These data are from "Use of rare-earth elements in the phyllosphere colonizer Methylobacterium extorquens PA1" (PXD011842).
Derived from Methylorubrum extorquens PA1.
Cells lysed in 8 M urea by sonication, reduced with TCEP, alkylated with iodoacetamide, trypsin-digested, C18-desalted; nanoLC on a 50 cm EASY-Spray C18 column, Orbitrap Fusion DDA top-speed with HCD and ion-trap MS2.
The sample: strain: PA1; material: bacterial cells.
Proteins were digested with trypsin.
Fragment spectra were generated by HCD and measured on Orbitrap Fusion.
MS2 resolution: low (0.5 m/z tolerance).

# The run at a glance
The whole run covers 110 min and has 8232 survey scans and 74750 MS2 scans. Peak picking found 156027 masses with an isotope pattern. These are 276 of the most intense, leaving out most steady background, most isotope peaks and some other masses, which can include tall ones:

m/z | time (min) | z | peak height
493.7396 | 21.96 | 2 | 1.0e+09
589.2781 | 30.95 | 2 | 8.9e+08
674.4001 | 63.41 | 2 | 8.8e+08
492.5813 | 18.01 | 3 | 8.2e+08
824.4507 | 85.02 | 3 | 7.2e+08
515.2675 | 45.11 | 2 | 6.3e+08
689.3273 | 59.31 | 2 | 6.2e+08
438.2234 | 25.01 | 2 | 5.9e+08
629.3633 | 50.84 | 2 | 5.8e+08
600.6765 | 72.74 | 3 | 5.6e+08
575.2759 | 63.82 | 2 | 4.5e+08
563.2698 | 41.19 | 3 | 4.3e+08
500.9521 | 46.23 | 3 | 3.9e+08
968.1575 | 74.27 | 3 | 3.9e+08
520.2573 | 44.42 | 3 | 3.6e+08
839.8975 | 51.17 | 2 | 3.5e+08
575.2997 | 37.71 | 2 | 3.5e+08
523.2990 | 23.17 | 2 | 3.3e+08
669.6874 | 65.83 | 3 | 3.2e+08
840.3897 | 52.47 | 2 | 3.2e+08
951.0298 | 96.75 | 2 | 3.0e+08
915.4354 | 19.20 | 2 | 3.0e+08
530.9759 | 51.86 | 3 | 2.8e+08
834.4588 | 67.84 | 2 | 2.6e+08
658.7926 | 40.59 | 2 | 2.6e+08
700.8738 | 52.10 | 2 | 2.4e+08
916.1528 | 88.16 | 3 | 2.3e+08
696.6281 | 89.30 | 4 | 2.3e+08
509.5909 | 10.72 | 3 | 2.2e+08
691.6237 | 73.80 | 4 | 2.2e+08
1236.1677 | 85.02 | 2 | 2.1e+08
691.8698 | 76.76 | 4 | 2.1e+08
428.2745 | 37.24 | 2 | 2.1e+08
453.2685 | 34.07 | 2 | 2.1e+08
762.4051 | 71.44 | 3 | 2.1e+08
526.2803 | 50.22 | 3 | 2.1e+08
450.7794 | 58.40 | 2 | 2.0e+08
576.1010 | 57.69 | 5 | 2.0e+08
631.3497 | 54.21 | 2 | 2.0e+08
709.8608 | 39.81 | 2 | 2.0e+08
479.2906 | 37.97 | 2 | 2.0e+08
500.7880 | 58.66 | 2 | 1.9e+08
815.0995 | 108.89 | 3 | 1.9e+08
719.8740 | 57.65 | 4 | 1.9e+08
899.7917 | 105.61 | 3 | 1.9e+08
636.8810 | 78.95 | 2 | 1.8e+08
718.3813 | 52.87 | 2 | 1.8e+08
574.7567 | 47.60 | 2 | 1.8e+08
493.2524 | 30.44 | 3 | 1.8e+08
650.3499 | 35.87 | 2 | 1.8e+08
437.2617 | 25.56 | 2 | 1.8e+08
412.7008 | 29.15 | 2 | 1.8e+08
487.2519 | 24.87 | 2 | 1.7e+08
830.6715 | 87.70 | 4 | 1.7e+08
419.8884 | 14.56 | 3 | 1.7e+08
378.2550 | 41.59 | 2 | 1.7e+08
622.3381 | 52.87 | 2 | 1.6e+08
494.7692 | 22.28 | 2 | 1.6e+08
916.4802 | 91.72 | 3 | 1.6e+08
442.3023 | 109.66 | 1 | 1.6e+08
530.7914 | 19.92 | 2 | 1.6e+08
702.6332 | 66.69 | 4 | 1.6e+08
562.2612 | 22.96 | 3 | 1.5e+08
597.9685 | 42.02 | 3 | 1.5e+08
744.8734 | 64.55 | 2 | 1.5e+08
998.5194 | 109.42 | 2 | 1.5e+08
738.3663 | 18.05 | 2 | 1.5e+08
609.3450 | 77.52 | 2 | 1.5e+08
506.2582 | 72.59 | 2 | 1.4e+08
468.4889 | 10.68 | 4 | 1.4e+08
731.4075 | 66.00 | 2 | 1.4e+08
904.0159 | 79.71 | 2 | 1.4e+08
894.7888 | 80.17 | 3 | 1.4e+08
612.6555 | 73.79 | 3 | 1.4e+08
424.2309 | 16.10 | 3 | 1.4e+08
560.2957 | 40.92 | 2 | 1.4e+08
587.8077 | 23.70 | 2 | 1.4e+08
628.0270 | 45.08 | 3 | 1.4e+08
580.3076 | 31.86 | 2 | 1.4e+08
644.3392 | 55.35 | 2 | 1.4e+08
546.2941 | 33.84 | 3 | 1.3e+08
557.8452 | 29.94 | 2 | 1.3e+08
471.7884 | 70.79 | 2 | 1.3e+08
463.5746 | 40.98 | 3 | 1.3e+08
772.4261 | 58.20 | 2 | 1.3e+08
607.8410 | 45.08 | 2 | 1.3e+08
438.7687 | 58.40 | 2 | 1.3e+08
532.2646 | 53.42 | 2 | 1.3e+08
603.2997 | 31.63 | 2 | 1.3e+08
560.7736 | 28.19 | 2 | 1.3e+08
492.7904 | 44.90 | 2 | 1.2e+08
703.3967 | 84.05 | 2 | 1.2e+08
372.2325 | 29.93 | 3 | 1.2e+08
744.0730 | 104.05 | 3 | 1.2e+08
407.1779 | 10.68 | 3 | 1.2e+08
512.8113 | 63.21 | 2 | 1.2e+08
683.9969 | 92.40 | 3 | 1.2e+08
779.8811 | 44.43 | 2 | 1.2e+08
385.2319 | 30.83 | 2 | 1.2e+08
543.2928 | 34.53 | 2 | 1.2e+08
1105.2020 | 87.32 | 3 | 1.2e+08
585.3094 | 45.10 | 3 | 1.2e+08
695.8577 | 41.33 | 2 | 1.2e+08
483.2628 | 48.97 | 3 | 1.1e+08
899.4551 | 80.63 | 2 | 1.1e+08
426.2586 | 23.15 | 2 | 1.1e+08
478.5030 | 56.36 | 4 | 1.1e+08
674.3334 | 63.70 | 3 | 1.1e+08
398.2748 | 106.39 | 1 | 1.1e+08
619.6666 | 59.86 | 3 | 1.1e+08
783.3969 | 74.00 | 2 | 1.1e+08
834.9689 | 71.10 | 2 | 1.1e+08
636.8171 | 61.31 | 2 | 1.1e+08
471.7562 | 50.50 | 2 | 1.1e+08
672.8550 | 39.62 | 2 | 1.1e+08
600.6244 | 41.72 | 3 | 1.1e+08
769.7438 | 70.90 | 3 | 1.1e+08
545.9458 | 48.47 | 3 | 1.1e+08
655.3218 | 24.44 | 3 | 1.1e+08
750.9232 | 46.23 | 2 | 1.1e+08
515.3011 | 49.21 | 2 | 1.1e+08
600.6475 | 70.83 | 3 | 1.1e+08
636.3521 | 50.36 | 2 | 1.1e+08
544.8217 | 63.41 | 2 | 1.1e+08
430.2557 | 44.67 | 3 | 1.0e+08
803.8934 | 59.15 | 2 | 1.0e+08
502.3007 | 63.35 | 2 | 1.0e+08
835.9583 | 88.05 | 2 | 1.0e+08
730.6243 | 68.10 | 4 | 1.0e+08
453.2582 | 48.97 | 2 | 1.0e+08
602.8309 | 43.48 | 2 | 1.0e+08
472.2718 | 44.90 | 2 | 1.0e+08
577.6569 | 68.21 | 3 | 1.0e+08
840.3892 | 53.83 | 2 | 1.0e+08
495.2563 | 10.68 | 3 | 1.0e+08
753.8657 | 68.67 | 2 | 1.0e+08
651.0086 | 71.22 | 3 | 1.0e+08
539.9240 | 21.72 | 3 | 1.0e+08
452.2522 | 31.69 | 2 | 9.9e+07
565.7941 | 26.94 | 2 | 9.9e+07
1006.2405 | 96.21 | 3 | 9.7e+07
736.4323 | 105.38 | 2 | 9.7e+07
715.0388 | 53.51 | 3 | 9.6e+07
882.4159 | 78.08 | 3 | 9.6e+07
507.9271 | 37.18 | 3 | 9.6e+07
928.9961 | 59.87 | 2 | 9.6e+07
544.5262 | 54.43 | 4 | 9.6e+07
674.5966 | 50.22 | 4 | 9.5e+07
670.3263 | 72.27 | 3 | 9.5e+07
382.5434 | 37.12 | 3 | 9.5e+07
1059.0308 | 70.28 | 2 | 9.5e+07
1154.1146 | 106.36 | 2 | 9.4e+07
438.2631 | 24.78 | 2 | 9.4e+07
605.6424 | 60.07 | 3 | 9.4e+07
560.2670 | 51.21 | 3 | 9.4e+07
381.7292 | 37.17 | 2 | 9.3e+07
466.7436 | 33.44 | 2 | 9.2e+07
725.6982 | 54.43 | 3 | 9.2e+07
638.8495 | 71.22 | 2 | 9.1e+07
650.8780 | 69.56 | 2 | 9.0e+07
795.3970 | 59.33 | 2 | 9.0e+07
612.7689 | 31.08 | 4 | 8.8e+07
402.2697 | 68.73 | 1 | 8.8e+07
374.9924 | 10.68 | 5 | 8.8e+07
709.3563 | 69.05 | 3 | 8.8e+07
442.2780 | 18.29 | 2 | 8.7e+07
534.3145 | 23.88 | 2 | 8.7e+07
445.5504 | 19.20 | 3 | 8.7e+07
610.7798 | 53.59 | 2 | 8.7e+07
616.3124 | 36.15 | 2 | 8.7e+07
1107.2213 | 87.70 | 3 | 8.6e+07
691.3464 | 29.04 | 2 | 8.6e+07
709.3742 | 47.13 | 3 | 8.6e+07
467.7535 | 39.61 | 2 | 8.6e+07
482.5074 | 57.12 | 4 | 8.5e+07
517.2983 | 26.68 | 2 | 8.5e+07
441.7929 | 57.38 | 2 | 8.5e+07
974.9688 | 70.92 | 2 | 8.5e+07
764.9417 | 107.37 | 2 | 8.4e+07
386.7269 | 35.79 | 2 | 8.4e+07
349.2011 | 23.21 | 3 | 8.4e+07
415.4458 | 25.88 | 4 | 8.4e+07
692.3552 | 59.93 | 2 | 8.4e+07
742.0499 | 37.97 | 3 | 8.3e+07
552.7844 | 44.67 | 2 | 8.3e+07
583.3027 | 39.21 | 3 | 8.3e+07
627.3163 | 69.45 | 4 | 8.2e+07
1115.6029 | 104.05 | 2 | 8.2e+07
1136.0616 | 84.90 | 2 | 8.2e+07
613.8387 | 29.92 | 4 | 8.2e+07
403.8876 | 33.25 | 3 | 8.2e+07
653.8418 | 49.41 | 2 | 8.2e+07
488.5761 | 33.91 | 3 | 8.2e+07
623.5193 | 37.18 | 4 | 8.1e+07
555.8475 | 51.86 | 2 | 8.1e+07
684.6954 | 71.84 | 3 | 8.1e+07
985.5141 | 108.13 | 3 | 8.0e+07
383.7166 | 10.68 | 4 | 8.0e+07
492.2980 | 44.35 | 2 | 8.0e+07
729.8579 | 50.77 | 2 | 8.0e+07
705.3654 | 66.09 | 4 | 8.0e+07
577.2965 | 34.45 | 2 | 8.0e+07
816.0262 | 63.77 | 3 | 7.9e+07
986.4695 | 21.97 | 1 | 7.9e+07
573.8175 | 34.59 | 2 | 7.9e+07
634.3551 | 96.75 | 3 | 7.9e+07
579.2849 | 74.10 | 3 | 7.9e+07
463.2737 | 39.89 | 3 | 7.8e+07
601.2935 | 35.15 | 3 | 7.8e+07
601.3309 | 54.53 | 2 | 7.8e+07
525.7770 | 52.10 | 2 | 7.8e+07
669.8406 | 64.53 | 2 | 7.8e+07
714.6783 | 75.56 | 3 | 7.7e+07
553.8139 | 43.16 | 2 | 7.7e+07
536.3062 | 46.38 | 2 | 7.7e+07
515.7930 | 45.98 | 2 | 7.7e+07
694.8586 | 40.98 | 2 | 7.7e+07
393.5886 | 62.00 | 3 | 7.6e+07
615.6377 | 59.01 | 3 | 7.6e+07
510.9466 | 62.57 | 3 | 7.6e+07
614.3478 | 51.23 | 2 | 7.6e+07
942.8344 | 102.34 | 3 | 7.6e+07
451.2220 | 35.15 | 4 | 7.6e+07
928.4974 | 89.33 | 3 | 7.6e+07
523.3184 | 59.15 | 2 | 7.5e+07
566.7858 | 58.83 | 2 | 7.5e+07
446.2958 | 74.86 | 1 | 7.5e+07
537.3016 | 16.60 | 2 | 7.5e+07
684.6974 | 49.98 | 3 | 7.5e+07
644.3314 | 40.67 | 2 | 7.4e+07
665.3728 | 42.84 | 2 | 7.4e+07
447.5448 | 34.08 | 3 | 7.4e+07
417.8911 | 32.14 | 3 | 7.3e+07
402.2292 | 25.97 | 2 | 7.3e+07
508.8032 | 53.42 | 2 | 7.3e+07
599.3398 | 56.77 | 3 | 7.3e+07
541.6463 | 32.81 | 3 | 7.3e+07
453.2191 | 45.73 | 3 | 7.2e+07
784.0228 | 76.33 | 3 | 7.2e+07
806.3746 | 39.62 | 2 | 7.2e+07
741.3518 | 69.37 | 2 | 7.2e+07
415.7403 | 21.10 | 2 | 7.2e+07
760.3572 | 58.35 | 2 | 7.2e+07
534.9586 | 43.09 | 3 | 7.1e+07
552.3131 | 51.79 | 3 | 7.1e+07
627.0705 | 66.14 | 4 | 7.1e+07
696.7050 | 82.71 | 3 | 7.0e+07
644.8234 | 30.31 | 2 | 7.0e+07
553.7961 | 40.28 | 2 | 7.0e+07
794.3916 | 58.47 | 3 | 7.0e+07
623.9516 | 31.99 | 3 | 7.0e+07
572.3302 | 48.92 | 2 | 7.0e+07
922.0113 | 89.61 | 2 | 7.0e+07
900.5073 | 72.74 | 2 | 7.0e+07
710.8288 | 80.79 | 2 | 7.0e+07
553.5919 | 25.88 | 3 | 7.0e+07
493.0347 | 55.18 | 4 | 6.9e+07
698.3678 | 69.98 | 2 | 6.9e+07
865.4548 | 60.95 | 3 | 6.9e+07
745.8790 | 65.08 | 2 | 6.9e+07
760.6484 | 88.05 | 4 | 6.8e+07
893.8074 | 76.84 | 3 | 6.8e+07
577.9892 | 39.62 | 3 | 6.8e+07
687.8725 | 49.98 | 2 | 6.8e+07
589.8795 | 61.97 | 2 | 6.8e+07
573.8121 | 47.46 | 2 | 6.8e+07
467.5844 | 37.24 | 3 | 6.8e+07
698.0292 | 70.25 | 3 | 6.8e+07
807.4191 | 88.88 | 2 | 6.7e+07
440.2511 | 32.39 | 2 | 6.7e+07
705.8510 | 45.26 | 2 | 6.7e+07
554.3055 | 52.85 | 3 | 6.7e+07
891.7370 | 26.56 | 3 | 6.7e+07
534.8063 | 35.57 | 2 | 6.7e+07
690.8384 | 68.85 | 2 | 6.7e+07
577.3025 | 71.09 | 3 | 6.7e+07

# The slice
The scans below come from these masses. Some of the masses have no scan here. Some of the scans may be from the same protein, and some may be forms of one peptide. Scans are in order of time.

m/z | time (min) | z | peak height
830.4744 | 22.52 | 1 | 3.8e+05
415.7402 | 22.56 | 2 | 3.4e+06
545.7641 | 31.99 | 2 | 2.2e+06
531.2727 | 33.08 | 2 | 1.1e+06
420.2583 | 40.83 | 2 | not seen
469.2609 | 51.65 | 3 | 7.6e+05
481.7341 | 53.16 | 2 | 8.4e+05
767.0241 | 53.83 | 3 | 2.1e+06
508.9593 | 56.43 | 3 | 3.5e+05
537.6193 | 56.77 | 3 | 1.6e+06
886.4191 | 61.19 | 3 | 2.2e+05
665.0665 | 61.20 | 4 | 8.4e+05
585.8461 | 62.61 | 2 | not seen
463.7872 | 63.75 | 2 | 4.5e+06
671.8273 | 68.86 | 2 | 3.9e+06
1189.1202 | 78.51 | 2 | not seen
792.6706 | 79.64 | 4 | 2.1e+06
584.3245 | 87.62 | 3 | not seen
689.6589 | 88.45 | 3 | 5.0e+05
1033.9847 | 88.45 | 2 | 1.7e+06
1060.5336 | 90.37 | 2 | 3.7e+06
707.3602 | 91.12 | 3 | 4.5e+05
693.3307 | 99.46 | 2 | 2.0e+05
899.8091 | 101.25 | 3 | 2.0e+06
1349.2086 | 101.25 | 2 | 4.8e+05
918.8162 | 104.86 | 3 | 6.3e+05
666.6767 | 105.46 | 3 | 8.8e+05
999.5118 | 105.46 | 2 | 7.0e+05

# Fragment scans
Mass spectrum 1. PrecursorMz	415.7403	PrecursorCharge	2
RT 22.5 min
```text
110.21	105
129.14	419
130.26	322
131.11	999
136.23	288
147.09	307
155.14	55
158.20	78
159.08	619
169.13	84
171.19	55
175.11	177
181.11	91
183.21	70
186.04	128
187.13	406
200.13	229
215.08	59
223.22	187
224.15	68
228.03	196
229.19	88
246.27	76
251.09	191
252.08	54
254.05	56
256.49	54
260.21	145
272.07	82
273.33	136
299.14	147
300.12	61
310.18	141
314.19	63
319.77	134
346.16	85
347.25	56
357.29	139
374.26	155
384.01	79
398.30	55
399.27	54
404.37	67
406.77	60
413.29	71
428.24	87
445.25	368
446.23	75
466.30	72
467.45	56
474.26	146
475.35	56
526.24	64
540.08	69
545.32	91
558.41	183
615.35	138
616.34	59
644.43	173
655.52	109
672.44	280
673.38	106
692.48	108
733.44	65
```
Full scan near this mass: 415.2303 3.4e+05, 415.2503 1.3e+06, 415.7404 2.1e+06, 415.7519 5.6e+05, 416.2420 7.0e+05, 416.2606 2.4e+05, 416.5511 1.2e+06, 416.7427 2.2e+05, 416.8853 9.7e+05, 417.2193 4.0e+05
Peptide call: SANIANLK
ID confidence: high
Other candidates: none in contention
From: Phenylalanine--tRNA ligase alpha subunit (pheS, A0A2N9AUF0, Methylorubrum extorquens)
Annotation: 147.09: y1 +K, 260.21: y2 +L, 374.26: y3 +N, 445.25: y4 +A, 223.22: y4 2+, 558.41: y5 +I, 672.44: y6 +N, 159.08: b2 +SA, 129.14: y1-H2O, 428.24: y4-NH3, 131.11: a2, 406.77: prec-H2O 2+, 446.23: y4 isotope, 673.38: y6 isotope

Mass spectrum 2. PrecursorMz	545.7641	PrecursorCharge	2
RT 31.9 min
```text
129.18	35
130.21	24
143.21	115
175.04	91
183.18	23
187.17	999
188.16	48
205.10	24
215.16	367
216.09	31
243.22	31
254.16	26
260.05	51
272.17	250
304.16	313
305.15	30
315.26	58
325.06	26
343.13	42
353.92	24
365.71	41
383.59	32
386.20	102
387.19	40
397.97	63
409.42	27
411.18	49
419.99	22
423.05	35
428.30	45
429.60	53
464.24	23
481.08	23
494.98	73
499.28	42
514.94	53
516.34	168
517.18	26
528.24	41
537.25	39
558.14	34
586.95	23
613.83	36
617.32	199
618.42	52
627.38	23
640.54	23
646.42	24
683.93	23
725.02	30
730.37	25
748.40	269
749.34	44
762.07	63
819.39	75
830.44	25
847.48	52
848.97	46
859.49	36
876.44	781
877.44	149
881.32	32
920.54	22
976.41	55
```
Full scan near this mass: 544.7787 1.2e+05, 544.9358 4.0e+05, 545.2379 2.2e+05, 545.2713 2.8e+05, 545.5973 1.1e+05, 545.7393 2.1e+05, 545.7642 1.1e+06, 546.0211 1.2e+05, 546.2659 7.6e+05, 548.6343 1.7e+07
Peptide call: TLGAMTPDER
ID confidence: high
Other candidates: none in contention
From: Phenylalanine--tRNA ligase alpha subunit (pheS, A0A2N9AUF0, Methylorubrum extorquens)
Annotation: 175.04: y1 +R, 304.16: y2 +E, 516.34: y4 +PD, 617.32: y5 +T, 748.40: y6 +M, 819.39: y7 +A, 876.44: y8 +G, 215.16: b2 +TL, 272.17: b3 +G, 343.13: b4 +A, 499.28: y4-NH3, 730.37: y6-H2O, 254.16: b3-H2O, 187.17: a2, 315.26: a4, 517.18: y4 isotope, 618.42: y5 isotope, 749.34: y6 isotope, 877.44: y8 isotope

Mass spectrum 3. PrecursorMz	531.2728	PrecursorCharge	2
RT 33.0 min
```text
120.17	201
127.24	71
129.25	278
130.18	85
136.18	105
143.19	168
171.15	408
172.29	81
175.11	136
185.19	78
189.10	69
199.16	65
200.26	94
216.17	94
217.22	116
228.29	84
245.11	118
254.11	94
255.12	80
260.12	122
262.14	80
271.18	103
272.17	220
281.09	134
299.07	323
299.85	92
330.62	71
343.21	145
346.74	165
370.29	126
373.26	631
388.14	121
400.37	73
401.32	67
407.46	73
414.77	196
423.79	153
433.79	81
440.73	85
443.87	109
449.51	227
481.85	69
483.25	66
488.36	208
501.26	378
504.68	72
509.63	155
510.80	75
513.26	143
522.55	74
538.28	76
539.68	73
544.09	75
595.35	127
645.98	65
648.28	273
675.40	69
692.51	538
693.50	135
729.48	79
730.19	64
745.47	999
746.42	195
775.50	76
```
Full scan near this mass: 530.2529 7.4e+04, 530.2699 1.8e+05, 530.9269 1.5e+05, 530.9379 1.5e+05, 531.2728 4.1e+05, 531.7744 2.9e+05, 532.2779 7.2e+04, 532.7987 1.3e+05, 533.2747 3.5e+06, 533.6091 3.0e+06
Peptide call: GASTPFGTAPR
ID confidence: high
Other candidates: none in contention
From: Lipoprotein-releasing ABC transporter permease subunit (KEC54_06080, A0AAX3WIG4, Methylorubrum extorquens)
Annotation: 175.11: y1 +R, 272.17: y2 +P, 343.21: y3 +A, 501.26: y5 +GT, 648.28: y6 +F, 745.47: y7 +P, 373.26: y7 2+, 423.79: y8 2+ +T, 216.17: b3 +GAS, 254.11: y2-H2O, 483.25: y5-H2O, 299.07: b4-H2O, 120.17: imm. F, 746.42: y7 isotope

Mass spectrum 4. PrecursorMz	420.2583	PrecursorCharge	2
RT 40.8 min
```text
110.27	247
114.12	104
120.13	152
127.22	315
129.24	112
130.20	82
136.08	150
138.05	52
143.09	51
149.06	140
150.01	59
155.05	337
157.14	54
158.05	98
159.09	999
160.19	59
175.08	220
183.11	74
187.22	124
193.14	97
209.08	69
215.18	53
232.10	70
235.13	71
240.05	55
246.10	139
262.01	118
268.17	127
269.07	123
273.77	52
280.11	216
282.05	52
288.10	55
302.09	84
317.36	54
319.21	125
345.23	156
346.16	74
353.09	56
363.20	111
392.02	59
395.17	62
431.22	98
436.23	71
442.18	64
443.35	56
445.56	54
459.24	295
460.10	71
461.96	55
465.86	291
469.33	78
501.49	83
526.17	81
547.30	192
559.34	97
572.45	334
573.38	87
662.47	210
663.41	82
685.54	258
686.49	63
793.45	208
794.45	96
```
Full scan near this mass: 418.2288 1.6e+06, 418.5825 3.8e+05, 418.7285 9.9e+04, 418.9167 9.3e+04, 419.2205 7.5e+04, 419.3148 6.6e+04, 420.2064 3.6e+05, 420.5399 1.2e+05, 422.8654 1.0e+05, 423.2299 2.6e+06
Peptide call: GPLINGLR
ID confidence: high
Other candidates: none in contention
From: Phenylalanine--tRNA ligase alpha subunit (pheS, A0A2N9AUF0, Methylorubrum extorquens)
Annotation: 175.08: y1 +R, 288.10: y2 +L, 345.23: y3 +G, 459.24: y4 +N, 572.45: y5 +I, 685.54: y6 +L, 155.05: b2 +GP, 268.17: b3 +L, 157.14: y1-H2O, 158.05: y1-NH3, 442.18: y4-NH3, 363.20: b4-H2O, 127.22: a2, 460.10: y4 isotope, 573.38: y5 isotope, 686.49: y6 isotope

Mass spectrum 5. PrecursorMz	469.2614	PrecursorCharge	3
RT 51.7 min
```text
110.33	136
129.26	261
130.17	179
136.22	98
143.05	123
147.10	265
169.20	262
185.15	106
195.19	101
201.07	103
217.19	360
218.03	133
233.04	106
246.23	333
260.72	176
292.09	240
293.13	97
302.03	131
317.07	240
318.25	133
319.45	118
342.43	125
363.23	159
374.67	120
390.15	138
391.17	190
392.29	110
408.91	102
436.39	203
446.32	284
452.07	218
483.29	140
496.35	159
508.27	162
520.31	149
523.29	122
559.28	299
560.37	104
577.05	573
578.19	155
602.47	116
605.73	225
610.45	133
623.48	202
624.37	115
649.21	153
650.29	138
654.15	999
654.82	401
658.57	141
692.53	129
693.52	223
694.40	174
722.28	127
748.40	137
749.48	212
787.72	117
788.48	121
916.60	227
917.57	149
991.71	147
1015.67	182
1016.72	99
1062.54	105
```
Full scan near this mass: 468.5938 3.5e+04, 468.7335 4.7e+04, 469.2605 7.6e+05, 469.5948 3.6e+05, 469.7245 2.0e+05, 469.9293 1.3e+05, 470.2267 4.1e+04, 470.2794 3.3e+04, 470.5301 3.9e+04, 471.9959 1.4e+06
Peptide call: VPGHVEEVLEAVK
ID confidence: high
Other candidates: none in contention
From: thioredoxin-dependent peroxiredoxin (KEC54_16610, A0AAX3W9H2, Methylorubrum extorquens)
Annotation: 147.10: y1 +K, 246.23: y2 +V, 317.07: y3 +A, 446.32: y4 +E, 559.28: y5 +L, 658.57: y6 +V, 916.60: y8 +EE, 1015.67: y9 +V, 508.27: y9 2+, 577.05: y10 2+ +H, 605.73: y11 2+ +G, 654.15: y12 2+ +P, 391.17: b4, 748.40: b7 +VEE, 374.67: b7 2+, 169.20: a2, 560.37: y5 isotope, 917.57: y8 isotope, 1016.72: y9 isotope

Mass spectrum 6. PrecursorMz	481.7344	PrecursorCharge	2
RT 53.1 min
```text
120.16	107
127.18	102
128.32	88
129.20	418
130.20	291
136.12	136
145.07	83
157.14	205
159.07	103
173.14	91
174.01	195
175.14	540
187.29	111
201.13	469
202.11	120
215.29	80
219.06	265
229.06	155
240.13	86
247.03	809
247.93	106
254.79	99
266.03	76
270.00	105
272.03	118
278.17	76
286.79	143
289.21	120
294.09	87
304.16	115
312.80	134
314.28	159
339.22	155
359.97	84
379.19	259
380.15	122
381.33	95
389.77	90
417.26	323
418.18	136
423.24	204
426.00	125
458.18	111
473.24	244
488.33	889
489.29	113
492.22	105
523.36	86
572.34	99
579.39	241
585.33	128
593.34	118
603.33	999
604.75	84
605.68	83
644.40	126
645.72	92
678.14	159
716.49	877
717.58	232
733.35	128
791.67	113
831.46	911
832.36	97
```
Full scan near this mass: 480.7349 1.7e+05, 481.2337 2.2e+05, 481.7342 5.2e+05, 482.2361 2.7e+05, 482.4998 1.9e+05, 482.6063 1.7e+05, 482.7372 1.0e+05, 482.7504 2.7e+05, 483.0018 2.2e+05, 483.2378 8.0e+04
Peptide call: MDLDALER
ID confidence: high
Other candidates: none in contention
From: Phenylalanine--tRNA ligase alpha subunit (pheS, A0A2N9AUF0, Methylorubrum extorquens)
Annotation: 175.14: y1 +R, 304.16: y2 +E, 417.26: y3 +L, 488.33: y4 +A, 603.33: y5 +D, 716.49: y6 +L, 831.46: y7 +D, 247.03: b2 +MD, 157.14: y1-H2O, 585.33: y5-H2O, 229.06: b2-H2O, 219.06: a2, 489.29: y4 isotope, 717.58: y6 isotope, 832.36: y7 isotope

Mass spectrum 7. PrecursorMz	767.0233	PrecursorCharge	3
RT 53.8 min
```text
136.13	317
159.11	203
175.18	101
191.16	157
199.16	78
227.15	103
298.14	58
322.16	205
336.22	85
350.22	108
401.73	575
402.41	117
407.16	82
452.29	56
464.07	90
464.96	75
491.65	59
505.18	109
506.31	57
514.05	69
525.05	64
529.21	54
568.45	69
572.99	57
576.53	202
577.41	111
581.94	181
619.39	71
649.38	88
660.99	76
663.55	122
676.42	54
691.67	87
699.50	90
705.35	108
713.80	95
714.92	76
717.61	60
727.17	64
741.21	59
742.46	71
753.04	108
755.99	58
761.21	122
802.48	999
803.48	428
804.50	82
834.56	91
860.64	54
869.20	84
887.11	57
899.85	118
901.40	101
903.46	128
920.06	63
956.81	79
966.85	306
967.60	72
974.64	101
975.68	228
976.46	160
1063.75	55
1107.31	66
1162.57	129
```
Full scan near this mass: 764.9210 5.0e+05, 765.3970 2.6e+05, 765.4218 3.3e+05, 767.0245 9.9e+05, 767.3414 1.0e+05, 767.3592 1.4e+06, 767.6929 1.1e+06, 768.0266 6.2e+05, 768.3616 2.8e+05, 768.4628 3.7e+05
Peptide call: YWNVDRQEAYATPEAAMQR
ID confidence: high
Other candidates: none in contention
From: DUF2093 domain-containing protein (BK022_27295, Q8VMU8, Methylorubrum extorquens)
Annotation: 175.18: y1 +R, 505.18: y4 +AMQ, 705.35: y6 +EA, 802.48: y7 +P, 401.73: y7 2+, 903.46: y8 +T, 452.29: y8 2+, 974.64: y9 +A, 869.20: y15 2+, 975.68: y17 2+ +NV, 350.22: b2 +YW, 834.56: b6, 1162.57: b9 +QEA, 581.94: b9 2+, 663.55: b10 2+ +Y, 322.16: a2, 761.21: prec-H2O 3+, 136.13: imm. Y, 159.11: imm. W, 803.48: y7 isotope

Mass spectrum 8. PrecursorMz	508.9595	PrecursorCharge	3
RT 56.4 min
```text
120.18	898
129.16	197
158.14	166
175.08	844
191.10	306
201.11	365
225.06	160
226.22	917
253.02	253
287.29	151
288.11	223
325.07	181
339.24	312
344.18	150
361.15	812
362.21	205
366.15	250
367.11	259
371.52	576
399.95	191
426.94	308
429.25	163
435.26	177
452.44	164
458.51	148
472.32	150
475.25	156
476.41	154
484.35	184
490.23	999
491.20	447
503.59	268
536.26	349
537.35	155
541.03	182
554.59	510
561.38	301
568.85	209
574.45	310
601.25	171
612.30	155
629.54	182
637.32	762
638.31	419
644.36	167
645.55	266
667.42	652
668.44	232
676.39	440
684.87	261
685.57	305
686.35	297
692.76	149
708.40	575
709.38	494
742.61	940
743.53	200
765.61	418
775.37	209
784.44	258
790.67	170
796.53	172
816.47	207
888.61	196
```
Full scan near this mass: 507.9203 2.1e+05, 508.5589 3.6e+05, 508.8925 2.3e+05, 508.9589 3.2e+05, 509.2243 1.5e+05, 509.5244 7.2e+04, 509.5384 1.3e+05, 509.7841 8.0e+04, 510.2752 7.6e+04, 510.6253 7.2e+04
Peptide call: ESDLPKIPAVSGAIK
ID confidence: fairly high
Other candidates: none in contention
From: a variant or close relative of Lipoprotein-releasing ABC transporter permease subunit (KEC54_06080, A0AAX3WIG4, Methylorubrum extorquens)
Annotation: 475.25: y5, 574.45: y6 +V, 645.55: y7 +A, 742.61: y8 +P, 541.03: y11 2+ +PKI, 361.15: y11 3+, 129.16: y1-H2O, 743.53: y8 isotope

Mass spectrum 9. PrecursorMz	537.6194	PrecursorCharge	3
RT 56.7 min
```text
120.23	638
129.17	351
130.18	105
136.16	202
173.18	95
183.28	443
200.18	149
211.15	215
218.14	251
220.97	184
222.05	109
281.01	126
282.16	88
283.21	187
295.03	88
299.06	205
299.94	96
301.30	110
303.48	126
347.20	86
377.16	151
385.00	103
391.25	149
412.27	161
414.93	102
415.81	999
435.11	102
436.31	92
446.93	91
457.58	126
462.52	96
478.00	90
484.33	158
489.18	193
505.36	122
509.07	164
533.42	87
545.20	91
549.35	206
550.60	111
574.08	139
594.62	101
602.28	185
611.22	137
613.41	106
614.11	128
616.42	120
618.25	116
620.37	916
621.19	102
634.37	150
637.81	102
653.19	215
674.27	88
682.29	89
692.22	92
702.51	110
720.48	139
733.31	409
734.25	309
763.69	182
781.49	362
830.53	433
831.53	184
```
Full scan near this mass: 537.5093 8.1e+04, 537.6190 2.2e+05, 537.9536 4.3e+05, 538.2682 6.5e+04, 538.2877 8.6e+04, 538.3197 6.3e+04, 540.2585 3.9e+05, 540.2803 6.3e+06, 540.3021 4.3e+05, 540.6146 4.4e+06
Peptide call: AKYGLTFPLASDEAK
ID confidence: high
Other candidates: none in contention
From: thioredoxin-dependent peroxiredoxin (KEC54_16610, A0AAX3W9H2, Methylorubrum extorquens)
Annotation: 218.14: y2 +AK, 347.20: y3 +E, 549.35: y5 +SD, 620.37: y6 +A, 830.53: y8 +PL, 415.81: y8 2+, 200.18: b2 +AK, 533.42: b5 +YGL, 634.37: b6 +T, 781.49: b7 +F, 391.25: b7 2+, 129.17: y1-H2O, 505.36: a5, 733.31: y7 or b14 2+, 120.23: imm. F, 136.16: imm. Y, 621.19: y6 isotope, 831.53: y8 isotope

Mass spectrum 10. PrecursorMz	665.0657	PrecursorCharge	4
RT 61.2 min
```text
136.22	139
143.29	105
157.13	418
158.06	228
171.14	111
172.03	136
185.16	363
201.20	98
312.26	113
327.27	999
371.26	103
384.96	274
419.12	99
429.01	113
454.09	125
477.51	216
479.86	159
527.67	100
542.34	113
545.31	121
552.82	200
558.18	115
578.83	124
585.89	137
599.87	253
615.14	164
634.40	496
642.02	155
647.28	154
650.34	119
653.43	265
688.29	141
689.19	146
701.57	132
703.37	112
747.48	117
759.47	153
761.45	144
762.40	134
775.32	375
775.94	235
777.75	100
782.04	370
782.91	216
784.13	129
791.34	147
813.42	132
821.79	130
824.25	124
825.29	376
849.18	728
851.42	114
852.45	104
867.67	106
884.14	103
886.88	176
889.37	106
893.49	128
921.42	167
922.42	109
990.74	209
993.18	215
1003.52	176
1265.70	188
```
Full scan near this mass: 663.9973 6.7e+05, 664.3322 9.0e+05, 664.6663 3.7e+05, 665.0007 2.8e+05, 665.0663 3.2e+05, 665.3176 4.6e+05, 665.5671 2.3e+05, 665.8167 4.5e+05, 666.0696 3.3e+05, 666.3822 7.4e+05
Peptide call: LAEC[Carbamidomethyl]FGHAEFEVAAIEDDPQRPR
ID confidence: high
Other candidates: none in contention
From: Tetrahydromethanopterin synthesis protein (Q8GEL1, Methylorubrum extorquens)
Annotation: 653.43: y5, 327.27: y5 2+, 384.96: y6 2+ +D, 634.40: y11 2+, 886.88: y15 2+, 615.14: y16 3+ +A, 990.74: y17 2+ +H, 782.04: y20 3+ +C[Carbamidomethyl]FG, 825.29: y21 3+ +E, 849.18: y22 3+ +A, 185.16: b2 +LA, 650.34: a6, 157.13: a2 or y1-H2O

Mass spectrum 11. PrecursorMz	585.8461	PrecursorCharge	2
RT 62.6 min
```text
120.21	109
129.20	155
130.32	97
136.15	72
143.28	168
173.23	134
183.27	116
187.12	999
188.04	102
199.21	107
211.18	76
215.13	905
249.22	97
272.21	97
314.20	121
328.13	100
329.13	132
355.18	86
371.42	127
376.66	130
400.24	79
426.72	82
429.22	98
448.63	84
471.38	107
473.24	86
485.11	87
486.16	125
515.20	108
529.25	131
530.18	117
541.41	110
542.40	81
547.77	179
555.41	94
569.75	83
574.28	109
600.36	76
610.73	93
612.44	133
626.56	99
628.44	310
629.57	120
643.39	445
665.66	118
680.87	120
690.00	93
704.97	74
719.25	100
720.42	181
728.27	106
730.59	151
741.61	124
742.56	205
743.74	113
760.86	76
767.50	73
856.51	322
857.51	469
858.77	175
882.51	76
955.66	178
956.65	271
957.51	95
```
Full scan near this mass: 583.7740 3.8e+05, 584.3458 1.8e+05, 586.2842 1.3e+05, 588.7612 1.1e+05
Peptide call: TLVDVGLQVAR
ID confidence: medium
Other candidates: none in contention
From: ABC transporter ATP-binding protein/permease (KEC54_25630, A0AAX3WG04, Methylorubrum extorquens), if the peptide is right
Annotation: 473.24: y4, 643.39: y6 +GL, 742.56: y7 +V, 857.51: y8 +D, 956.65: y9 +V, 215.13: b2 +TL, 314.20: b3 +V, 429.22: b4 +D, 187.12: a2, 743.74: y7 isotope, 957.51: y9 isotope

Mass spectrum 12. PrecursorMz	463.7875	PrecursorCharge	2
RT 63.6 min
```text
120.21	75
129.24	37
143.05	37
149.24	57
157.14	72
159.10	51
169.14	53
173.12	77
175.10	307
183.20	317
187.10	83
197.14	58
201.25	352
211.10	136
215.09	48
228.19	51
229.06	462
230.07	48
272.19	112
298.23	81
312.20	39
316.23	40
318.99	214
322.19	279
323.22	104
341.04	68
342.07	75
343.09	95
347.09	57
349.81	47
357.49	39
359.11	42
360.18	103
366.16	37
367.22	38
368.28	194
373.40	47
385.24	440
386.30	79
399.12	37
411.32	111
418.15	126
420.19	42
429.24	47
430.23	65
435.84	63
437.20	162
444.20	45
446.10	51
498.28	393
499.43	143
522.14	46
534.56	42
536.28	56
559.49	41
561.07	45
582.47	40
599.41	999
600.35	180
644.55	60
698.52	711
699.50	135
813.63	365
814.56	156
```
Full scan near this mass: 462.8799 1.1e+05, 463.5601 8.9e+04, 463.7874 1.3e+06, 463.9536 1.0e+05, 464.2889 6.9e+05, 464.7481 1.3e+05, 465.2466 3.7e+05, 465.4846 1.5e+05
Peptide call: IDVTLPLR
ID confidence: high
Other candidates: none in contention
From: Phenylalanine--tRNA ligase alpha subunit (pheS, A0A2N9AUF0, Methylorubrum extorquens)
Annotation: 175.10: y1 +R, 385.24: y3 +PL, 498.28: y4 +L, 599.41: y5 +T, 698.52: y6 +V, 349.81: y6 2+, 813.63: y7 +D, 229.06: b2 +ID, 429.24: b4 +VT, 157.14: y1-H2O, 367.22: y3-H2O, 368.28: y3-NH3, 211.10: b2-H2O, 201.25: a2, 386.30: y3 isotope, 499.43: y4 isotope, 600.35: y5 isotope, 699.50: y6 isotope, 814.56: y7 isotope

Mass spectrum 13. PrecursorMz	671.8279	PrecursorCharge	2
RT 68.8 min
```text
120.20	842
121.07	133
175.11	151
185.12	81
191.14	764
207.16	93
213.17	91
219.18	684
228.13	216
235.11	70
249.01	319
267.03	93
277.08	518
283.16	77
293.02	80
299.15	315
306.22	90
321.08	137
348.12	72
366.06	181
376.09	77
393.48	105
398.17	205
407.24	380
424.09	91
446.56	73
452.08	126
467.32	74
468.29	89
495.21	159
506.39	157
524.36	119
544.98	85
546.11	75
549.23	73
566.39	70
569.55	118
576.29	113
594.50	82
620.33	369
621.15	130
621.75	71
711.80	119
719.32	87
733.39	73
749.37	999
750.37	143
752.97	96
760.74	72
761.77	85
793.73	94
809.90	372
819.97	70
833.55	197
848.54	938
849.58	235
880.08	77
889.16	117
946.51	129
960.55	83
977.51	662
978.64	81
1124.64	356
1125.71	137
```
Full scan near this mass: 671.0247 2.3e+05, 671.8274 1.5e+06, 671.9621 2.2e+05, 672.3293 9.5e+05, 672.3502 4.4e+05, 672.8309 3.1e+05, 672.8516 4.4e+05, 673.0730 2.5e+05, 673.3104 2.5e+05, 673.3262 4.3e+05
Peptide call: AFFEVENVTMR
ID confidence: high
Other candidates: none in contention
From: Phenylalanine--tRNA ligase alpha subunit (pheS, A0A2N9AUF0, Methylorubrum extorquens)
Annotation: 175.11: y1 +R, 306.22: y2 +M, 407.24: y3 +T, 506.39: y4 +V, 620.33: y5 +N, 749.37: y6 +E, 848.54: y7 +V, 977.51: y8 +E, 1124.64: y9 +F, 219.18: b2 +AF, 366.06: b3 +F, 495.21: b4 +E, 348.12: b3-H2O, 576.29: b5-H2O, 191.14: a2, 467.32: a4, 566.39: a5, 120.20: imm. F, 621.15: y5 isotope, 750.37: y6 isotope, 849.58: y7 isotope, 978.64: y8 isotope, 1125.71: y9 isotope

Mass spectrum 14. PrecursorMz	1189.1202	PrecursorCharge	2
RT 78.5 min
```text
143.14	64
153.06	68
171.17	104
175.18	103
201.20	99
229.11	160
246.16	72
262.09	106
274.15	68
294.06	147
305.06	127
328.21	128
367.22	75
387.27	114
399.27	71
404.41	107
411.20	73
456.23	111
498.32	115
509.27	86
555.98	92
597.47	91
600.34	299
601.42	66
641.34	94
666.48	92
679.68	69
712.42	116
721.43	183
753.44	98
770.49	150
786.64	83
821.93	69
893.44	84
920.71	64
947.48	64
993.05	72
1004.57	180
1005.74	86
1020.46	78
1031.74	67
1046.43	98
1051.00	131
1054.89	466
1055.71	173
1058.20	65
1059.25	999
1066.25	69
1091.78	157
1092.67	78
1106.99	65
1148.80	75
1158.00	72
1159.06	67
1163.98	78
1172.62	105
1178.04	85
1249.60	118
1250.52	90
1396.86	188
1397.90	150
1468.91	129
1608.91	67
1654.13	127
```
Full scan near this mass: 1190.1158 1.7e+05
Peptide call: AVVPMVQGQAFASSPYGGSGVLVR
ID confidence: high
Other candidates: none in contention
From: Lipoprotein-releasing ABC transporter permease subunit (KEC54_06080, A0AAX3WIG4, Methylorubrum extorquens)
Annotation: 175.18: y1 +R, 274.15: y2 +V, 387.27: y3 +L, 1004.57: y10, 1091.78: y11 +S, 1249.60: y13 +AS, 1396.86: y14 +F, 1054.89: y21 2+, 171.17: b2 +AV, 367.22: b4 +VP, 498.32: b5 +M, 597.47: b6 +V, 153.06: b2-H2O, 893.44: b9-NH3, 143.14: a2, 1005.74: y10 isotope, 1092.67: y11 isotope, 1250.52: y13 isotope, 1397.90: y14 isotope

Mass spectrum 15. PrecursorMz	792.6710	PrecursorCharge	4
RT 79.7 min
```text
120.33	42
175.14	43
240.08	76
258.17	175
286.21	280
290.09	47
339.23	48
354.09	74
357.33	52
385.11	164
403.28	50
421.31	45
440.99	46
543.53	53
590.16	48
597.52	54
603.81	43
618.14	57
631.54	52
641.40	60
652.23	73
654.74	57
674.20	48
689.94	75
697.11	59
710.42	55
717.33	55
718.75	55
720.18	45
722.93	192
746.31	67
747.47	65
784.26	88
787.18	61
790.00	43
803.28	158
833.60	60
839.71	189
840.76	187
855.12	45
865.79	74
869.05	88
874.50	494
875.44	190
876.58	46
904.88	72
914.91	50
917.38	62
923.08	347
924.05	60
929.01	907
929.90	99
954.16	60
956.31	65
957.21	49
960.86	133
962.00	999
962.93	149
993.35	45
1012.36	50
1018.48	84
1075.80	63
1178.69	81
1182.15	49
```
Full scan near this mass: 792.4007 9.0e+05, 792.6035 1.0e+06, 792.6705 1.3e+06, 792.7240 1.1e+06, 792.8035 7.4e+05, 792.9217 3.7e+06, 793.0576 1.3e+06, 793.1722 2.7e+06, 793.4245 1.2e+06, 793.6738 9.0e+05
Peptide call: none found

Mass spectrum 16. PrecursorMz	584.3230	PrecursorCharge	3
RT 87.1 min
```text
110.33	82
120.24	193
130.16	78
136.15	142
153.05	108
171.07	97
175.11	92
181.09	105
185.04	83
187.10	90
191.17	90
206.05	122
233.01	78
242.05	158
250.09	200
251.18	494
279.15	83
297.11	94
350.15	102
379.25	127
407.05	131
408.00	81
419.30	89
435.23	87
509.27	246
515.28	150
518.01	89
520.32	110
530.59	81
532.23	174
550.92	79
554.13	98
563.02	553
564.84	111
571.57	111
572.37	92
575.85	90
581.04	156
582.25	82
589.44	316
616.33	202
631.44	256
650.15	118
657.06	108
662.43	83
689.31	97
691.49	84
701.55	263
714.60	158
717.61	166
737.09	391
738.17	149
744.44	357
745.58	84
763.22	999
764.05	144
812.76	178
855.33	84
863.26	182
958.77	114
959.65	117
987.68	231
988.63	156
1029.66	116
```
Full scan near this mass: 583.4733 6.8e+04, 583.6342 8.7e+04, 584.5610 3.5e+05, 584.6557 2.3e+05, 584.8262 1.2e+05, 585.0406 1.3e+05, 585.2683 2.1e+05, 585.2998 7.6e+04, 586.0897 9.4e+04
Peptide call: MFAGLAMAGALKPFIGR
ID confidence: high
Other candidates: none in contention
From: Nucleoside-diphosphate sugar epimerase (TK0001_5078, A0A2N9AWH9, Methylorubrum extorquens)
Annotation: 175.11: y1 +R, 589.44: y5, 717.61: y6 +K, 958.77: y9 +GAL, 1029.66: y10 +A, 515.28: y10 2+, 581.04: y11 2+ +M, 616.33: y12 2+ +A, 701.55: y14 2+ +GL, 737.09: y15 2+ +A, 279.15: b2 +MF, 350.15: b3 +A, 407.05: b4 +G, 520.32: b5 +L, 518.01: b11 2+, 251.18: a2, 120.24: imm. F

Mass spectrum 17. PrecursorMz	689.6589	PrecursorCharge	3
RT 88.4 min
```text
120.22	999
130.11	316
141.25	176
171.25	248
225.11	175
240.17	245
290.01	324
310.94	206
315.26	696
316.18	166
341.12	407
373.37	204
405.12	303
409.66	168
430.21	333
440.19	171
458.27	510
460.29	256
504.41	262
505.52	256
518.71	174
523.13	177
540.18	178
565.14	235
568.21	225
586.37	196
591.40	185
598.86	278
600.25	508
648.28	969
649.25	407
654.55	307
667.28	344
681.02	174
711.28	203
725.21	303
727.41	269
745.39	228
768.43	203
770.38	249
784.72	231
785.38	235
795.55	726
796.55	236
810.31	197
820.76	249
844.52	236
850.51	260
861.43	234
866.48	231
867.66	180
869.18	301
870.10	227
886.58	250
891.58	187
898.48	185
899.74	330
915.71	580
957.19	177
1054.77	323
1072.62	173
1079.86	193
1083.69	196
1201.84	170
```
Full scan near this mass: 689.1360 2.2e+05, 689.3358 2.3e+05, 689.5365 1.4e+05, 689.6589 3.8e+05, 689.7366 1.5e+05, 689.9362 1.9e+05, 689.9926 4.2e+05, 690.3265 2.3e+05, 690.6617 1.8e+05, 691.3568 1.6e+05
Peptide call: SGGLDPDQVQGFAFGMGIDR
ID confidence: high
Other candidates: none in contention
From: Phenylalanine--tRNA ligase alpha subunit (pheS, A0A2N9AUF0, Methylorubrum extorquens)
Annotation: 290.01: y2 +DR, 460.29: y4 +GI, 591.40: y5 +M, 648.28: y6 +G, 795.55: y7 +F, 866.48: y8 +A, 600.25: y11 2+ +QGF, 315.26: b4, 430.21: b5 +D, 770.38: b8 +PDQ, 869.18: b9 +V, 120.22: imm. F, 649.25: y6 isotope, 796.55: y7 isotope

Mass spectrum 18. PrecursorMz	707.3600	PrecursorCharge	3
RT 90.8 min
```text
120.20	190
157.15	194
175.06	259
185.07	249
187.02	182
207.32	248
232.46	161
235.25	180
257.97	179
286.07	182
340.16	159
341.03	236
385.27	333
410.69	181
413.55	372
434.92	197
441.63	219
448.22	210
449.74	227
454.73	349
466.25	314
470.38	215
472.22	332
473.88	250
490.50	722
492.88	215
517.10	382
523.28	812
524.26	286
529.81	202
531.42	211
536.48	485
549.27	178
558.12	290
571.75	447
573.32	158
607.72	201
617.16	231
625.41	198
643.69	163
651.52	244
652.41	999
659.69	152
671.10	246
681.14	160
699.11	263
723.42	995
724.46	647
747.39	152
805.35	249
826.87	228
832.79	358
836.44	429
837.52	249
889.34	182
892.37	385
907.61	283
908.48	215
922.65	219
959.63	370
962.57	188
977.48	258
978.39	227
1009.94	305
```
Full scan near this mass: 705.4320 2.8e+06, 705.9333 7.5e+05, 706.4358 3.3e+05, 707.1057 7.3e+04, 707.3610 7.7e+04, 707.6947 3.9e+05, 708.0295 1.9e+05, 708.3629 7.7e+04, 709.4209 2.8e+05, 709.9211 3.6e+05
Peptide call: YAPIDATPEIAAALAEGYQR
ID confidence: fairly high
Other candidates: none in contention
From: Nucleoside-diphosphate sugar epimerase (TK0001_5078, A0A2N9AWH9, Methylorubrum extorquens)
Annotation: 175.06: y1 +R, 466.25: y3 +YQ, 523.28: y4 +G, 652.41: y5 +E, 723.42: y6 +A, 836.44: y7 +L, 907.61: y8 +A, 235.25: b2 +YA, 536.48: b10 2+, 571.75: b11 2+ +A, 607.72: b12 2+ +A, 157.15: y1-H2O, 286.07: y2-NH3, 448.22: y3-H2O, 524.26: y4 isotope, 837.52: y7 isotope

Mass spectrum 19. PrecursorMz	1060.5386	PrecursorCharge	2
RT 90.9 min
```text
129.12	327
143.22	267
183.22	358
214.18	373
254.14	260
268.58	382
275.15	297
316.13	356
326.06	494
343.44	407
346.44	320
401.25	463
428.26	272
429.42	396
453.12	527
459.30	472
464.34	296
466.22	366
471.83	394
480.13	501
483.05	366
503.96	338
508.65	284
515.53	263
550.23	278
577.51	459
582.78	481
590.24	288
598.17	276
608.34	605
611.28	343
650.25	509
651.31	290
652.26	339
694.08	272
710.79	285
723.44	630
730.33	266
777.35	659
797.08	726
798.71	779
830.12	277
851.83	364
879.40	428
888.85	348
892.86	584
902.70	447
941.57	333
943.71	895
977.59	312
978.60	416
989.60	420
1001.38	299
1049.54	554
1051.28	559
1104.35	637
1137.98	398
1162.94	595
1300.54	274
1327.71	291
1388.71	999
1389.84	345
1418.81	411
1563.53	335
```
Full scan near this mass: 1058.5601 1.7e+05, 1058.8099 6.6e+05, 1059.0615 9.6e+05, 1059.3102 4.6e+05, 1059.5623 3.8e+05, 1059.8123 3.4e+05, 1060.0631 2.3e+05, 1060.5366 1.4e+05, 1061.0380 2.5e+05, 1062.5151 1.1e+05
Same neutral mass as scan 18, at another charge and at about the same time. The peaks in common include scan 18's y3, y5 and y6.
Peptide call: YAPIDATPEIAAALAEGYQR
ID confidence: fairly high
Other candidates: none in contention
From: Nucleoside-diphosphate sugar epimerase (TK0001_5078, A0A2N9AWH9, Methylorubrum extorquens)
Annotation: 466.22: y3 +YQR, 652.26: y5 +EG, 723.44: y6 +A, 978.60: y9 +AAL, 1049.54: y10 +A, 1162.94: y11 +I, 1388.71: y13 +PE, 943.71: y18 2+, 428.26: b4-NH3, 1051.28: prec-H2O 2+, 1389.84: y13 isotope

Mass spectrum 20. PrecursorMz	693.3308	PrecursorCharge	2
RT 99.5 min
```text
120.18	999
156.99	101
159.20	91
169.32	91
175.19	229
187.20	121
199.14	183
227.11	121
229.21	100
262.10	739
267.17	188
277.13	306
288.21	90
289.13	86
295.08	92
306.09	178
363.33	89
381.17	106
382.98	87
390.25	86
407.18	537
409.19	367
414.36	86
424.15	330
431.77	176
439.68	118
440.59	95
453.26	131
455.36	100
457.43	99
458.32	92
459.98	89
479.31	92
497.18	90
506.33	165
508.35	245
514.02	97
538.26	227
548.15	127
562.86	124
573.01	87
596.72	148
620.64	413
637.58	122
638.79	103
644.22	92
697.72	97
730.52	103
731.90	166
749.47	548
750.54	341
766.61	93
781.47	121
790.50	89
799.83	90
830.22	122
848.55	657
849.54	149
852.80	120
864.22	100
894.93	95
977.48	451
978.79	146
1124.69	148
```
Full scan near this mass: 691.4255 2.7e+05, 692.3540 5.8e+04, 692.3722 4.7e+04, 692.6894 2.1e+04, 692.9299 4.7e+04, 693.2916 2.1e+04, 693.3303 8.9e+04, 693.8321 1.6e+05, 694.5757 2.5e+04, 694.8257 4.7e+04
Against scan 13, the neutral mass is about 43.01 Da heavier. Recurring here: that scan's y2, y3, y4, y5, y6, y7, y8 and y9. Shifted by that mass: scan 13's b2 to 262.10, b3 to 409.19, b4 to 538.26.
Peptide call: [Carbamyl]-AFFEVENVTMR
ID confidence: fairly high
Other candidates: none in contention
From: Phenylalanine--tRNA ligase alpha subunit (pheS, A0A2N9AUF0, Methylorubrum extorquens)
Annotation: 175.19: y1 +R, 306.09: y2 +M, 407.18: y3 +T, 506.33: y4 +V, 620.64: y5 +N, 749.47: y6 +E, 848.55: y7 +V, 977.48: y8 +E, 1124.69: y9 +F, 562.86: y9 2+, 262.10: b2 +[Carbamyl]-AF, 409.19: b3 +F, 538.26: b4 +E, 288.21: y2-H2O, 390.25: y3-NH3, 381.17: a3, 120.18: imm. F, 750.54: y6 isotope, 849.54: y7 isotope

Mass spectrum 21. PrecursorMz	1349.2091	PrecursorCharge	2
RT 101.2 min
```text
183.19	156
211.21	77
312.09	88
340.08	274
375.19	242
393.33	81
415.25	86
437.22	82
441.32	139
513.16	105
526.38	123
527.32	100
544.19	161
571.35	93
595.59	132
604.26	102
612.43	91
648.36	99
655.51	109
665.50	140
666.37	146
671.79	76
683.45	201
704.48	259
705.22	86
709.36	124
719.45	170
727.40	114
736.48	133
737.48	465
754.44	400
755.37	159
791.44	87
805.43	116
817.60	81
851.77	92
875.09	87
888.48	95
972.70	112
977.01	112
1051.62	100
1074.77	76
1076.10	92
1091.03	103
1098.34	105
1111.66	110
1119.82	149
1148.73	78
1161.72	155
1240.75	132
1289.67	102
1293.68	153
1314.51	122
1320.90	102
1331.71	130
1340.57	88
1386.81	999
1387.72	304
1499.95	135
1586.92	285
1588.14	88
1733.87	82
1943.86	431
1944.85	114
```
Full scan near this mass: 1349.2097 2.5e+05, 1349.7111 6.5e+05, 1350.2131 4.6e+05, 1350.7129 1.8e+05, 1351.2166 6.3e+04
Peptide call: PLETGNAAPLFSLPGAGGETISLESLR
ID confidence: high
Other candidates: none in contention
From: thioredoxin-dependent peroxiredoxin (KEC54_16610, A0AAX3W9H2, Methylorubrum extorquens)
Annotation: 375.19: y3 +SLR, 704.48: y6 +SLE, 817.60: y7 +I, 1161.72: y11, 1289.67: y13 +GA, 1386.81: y14 +P, 1499.95: y15 +L, 1586.92: y16 +S, 1733.87: y17 +F, 972.70: y19 2+ +PL, 211.21: b2 +PL, 441.32: b4 +ET, 612.43: b6 +GN, 683.45: b7 +A, 754.44: b8 +A, 1111.66: b11 +PLF, 665.50: b7-H2O, 666.37: b7-NH3, 736.48: b8-H2O, 737.48: b8-NH3, 1293.68: b13-H2O, 183.19: a2, 655.51: a7, 1340.57: prec-H2O 2+, 755.37: b8 isotope, 1387.72: y14 isotope

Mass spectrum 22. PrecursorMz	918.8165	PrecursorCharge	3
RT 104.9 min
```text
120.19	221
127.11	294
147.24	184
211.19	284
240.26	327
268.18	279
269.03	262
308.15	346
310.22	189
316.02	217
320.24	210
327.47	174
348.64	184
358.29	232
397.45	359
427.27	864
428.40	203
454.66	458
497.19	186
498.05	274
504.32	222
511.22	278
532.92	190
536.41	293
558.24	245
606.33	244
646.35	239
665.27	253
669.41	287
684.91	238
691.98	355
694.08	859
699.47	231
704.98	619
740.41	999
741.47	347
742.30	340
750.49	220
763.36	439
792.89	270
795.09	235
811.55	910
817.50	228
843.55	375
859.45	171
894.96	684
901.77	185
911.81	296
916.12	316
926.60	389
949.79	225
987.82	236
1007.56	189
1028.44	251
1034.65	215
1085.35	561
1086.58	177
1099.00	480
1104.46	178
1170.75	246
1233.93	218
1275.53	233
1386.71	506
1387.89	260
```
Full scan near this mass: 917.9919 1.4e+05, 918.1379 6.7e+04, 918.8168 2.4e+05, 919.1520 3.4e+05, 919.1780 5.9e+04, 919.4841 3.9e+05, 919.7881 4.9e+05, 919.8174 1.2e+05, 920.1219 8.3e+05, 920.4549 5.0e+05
Peptide call: [Carbamidomethyl]-PLETGNAAPLFSLPGAGGETISLESLR
ID confidence: low
Other candidates: none in contention
From: thioredoxin-dependent peroxiredoxin (KEC54_16610, A0AAX3W9H2, Methylorubrum extorquens), if the peptide is right
Annotation: 504.32: y4, 817.50: y7 +ISL, 1104.46: y10 +GET, 1386.71: y14, 694.08: y14 2+, 750.49: y15 2+ +L, 268.18: b2 +[Carbamidomethyl]-PL, 397.45: b3 +E, 669.41: b6 +TGN, 740.41: b7 +A, 811.55: b8 +A, 358.29: y3-NH3, 1034.65: y21-H2O 2+, 1170.75: y24-H2O 2+, 127.11: a1, 240.26: a2, 684.91: b13 2+ or y14-H2O 2+, 120.19: imm. F, 741.47: b7 isotope, 1387.89: y14 isotope

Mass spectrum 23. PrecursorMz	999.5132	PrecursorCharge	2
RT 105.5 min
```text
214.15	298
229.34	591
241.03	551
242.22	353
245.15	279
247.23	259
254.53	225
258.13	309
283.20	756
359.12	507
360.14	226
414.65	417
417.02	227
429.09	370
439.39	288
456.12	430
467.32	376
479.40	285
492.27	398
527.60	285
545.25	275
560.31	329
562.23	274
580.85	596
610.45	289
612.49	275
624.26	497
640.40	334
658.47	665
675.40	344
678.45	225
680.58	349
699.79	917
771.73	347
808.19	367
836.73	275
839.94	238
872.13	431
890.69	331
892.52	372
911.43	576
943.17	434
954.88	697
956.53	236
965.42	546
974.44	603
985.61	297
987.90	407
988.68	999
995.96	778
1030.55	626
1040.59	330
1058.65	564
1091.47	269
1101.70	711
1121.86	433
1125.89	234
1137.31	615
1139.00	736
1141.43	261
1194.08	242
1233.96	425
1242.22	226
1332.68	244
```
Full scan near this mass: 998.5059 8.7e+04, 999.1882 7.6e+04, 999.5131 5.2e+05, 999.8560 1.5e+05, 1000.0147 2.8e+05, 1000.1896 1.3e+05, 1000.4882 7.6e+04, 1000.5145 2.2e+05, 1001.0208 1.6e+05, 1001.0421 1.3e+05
Peptide call: DLLGQIEQAGDEAGLEALR
ID confidence: fairly high
Other candidates: none in contention
From: Phenylalanine--tRNA ligase alpha subunit (pheS, A0A2N9AUF0, Methylorubrum extorquens)
Annotation: 359.12: y3 +ALR, 658.47: y6 +GLE, 1030.55: y10, 1101.70: y11 +A, 229.34: b2 +DL, 527.60: b5 +LGQ, 640.40: b6 +I, 956.53: y9-NH3, 612.49: a6

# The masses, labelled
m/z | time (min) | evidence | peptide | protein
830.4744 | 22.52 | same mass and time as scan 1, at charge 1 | SANIANLK | pheS
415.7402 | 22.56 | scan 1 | SANIANLK | pheS
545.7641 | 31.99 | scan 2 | TLGAMTPDER | pheS
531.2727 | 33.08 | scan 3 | GASTPFGTAPR | Lipoprotein-releasing ABC transporter permease subunit (A0AAX3WIG4)
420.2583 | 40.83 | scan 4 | GPLINGLR | pheS
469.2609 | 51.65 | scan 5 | VPGHVEEVLEAVK | thioredoxin-dependent peroxiredoxin (A0AAX3W9H2)
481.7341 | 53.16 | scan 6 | MDLDALER | pheS
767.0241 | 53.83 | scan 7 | YWNVDRQEAYATPEAAMQR | DUF2093 domain-containing protein (Q8VMU8)
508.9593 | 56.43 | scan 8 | ESDLPKIPAVSGAIK | a variant or close relative of Lipoprotein-releasing ABC transporter permease subunit (A0AAX3WIG4)
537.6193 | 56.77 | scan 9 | AKYGLTFPLASDEAK | thioredoxin-dependent peroxiredoxin (A0AAX3W9H2)
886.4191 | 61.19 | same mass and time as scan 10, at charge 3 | LAEC[Carbamidomethyl]FGHAEFEVAAIEDDPQRPR | Tetrahydromethanopterin synthesis protein (Q8GEL1)
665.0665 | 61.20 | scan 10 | LAEC[Carbamidomethyl]FGHAEFEVAAIEDDPQRPR | Tetrahydromethanopterin synthesis protein (Q8GEL1)
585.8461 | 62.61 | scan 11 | TLVDVGLQVAR (uncertain) | ABC transporter ATP-binding protein/permease (A0AAX3WG04), if the peptide is right
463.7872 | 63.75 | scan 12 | IDVTLPLR | pheS
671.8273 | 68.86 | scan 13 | AFFEVENVTMR | pheS
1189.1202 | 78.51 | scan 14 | AVVPMVQGQAFASSPYGGSGVLVR | Lipoprotein-releasing ABC transporter permease subunit (A0AAX3WIG4)
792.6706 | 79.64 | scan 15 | unlabelled | -
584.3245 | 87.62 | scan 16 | MFAGLAMAGALKPFIGR | Nucleoside-diphosphate sugar epimerase (A0A2N9AWH9)
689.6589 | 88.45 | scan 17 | SGGLDPDQVQGFAFGMGIDR | pheS
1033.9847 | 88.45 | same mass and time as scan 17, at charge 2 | SGGLDPDQVQGFAFGMGIDR | pheS
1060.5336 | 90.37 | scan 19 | YAPIDATPEIAAALAEGYQR | Nucleoside-diphosphate sugar epimerase (A0A2N9AWH9)
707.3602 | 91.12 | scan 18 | YAPIDATPEIAAALAEGYQR | Nucleoside-diphosphate sugar epimerase (A0A2N9AWH9)
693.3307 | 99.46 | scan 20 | [Carbamyl]-AFFEVENVTMR | pheS
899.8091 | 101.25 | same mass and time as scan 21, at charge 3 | PLETGNAAPLFSLPGAGGETISLESLR | thioredoxin-dependent peroxiredoxin (A0AAX3W9H2)
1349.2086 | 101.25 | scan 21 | PLETGNAAPLFSLPGAGGETISLESLR | thioredoxin-dependent peroxiredoxin (A0AAX3W9H2)
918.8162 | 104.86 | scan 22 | [Carbamidomethyl]-PLETGNAAPLFSLPGAGGETISLESLR (only a guess) | thioredoxin-dependent peroxiredoxin (A0AAX3W9H2), if the peptide is right
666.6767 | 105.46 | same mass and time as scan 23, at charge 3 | DLLGQIEQAGDEAGLEALR | pheS
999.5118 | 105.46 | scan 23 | DLLGQIEQAGDEAGLEALR | pheS

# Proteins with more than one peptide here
- Scans 1, 2, 4, 6, 12, 13, 17, 20 and 23: 8 peptides of Phenylalanine--tRNA ligase alpha subunit (pheS, A0A2N9AUF0, Methylorubrum extorquens). These scans cover residues 1-27, 43-52, 56-63, 91-98, 223-230, 239-249 and 299-318 of its 359 residues.
- Scans 3, 8 and 14: 3 peptides of Lipoprotein-releasing ABC transporter permease subunit (KEC54_06080, A0AAX3WIG4, Methylorubrum extorquens) or of its close relatives.
- Scans 5, 9 and 21: 3 peptides of thioredoxin-dependent peroxiredoxin (KEC54_16610, A0AAX3W9H2, Methylorubrum extorquens). These scans cover residues 2-28, 82-96 and 140-152 of its 155 residues. Scan 22 may belong here too.
- Scans 16, 18 and 19: 2 peptides of Nucleoside-diphosphate sugar epimerase (TK0001_5078, A0A2N9AWH9, Methylorubrum extorquens). These scans cover residues 307-323 and 329-348 of its 374 residues.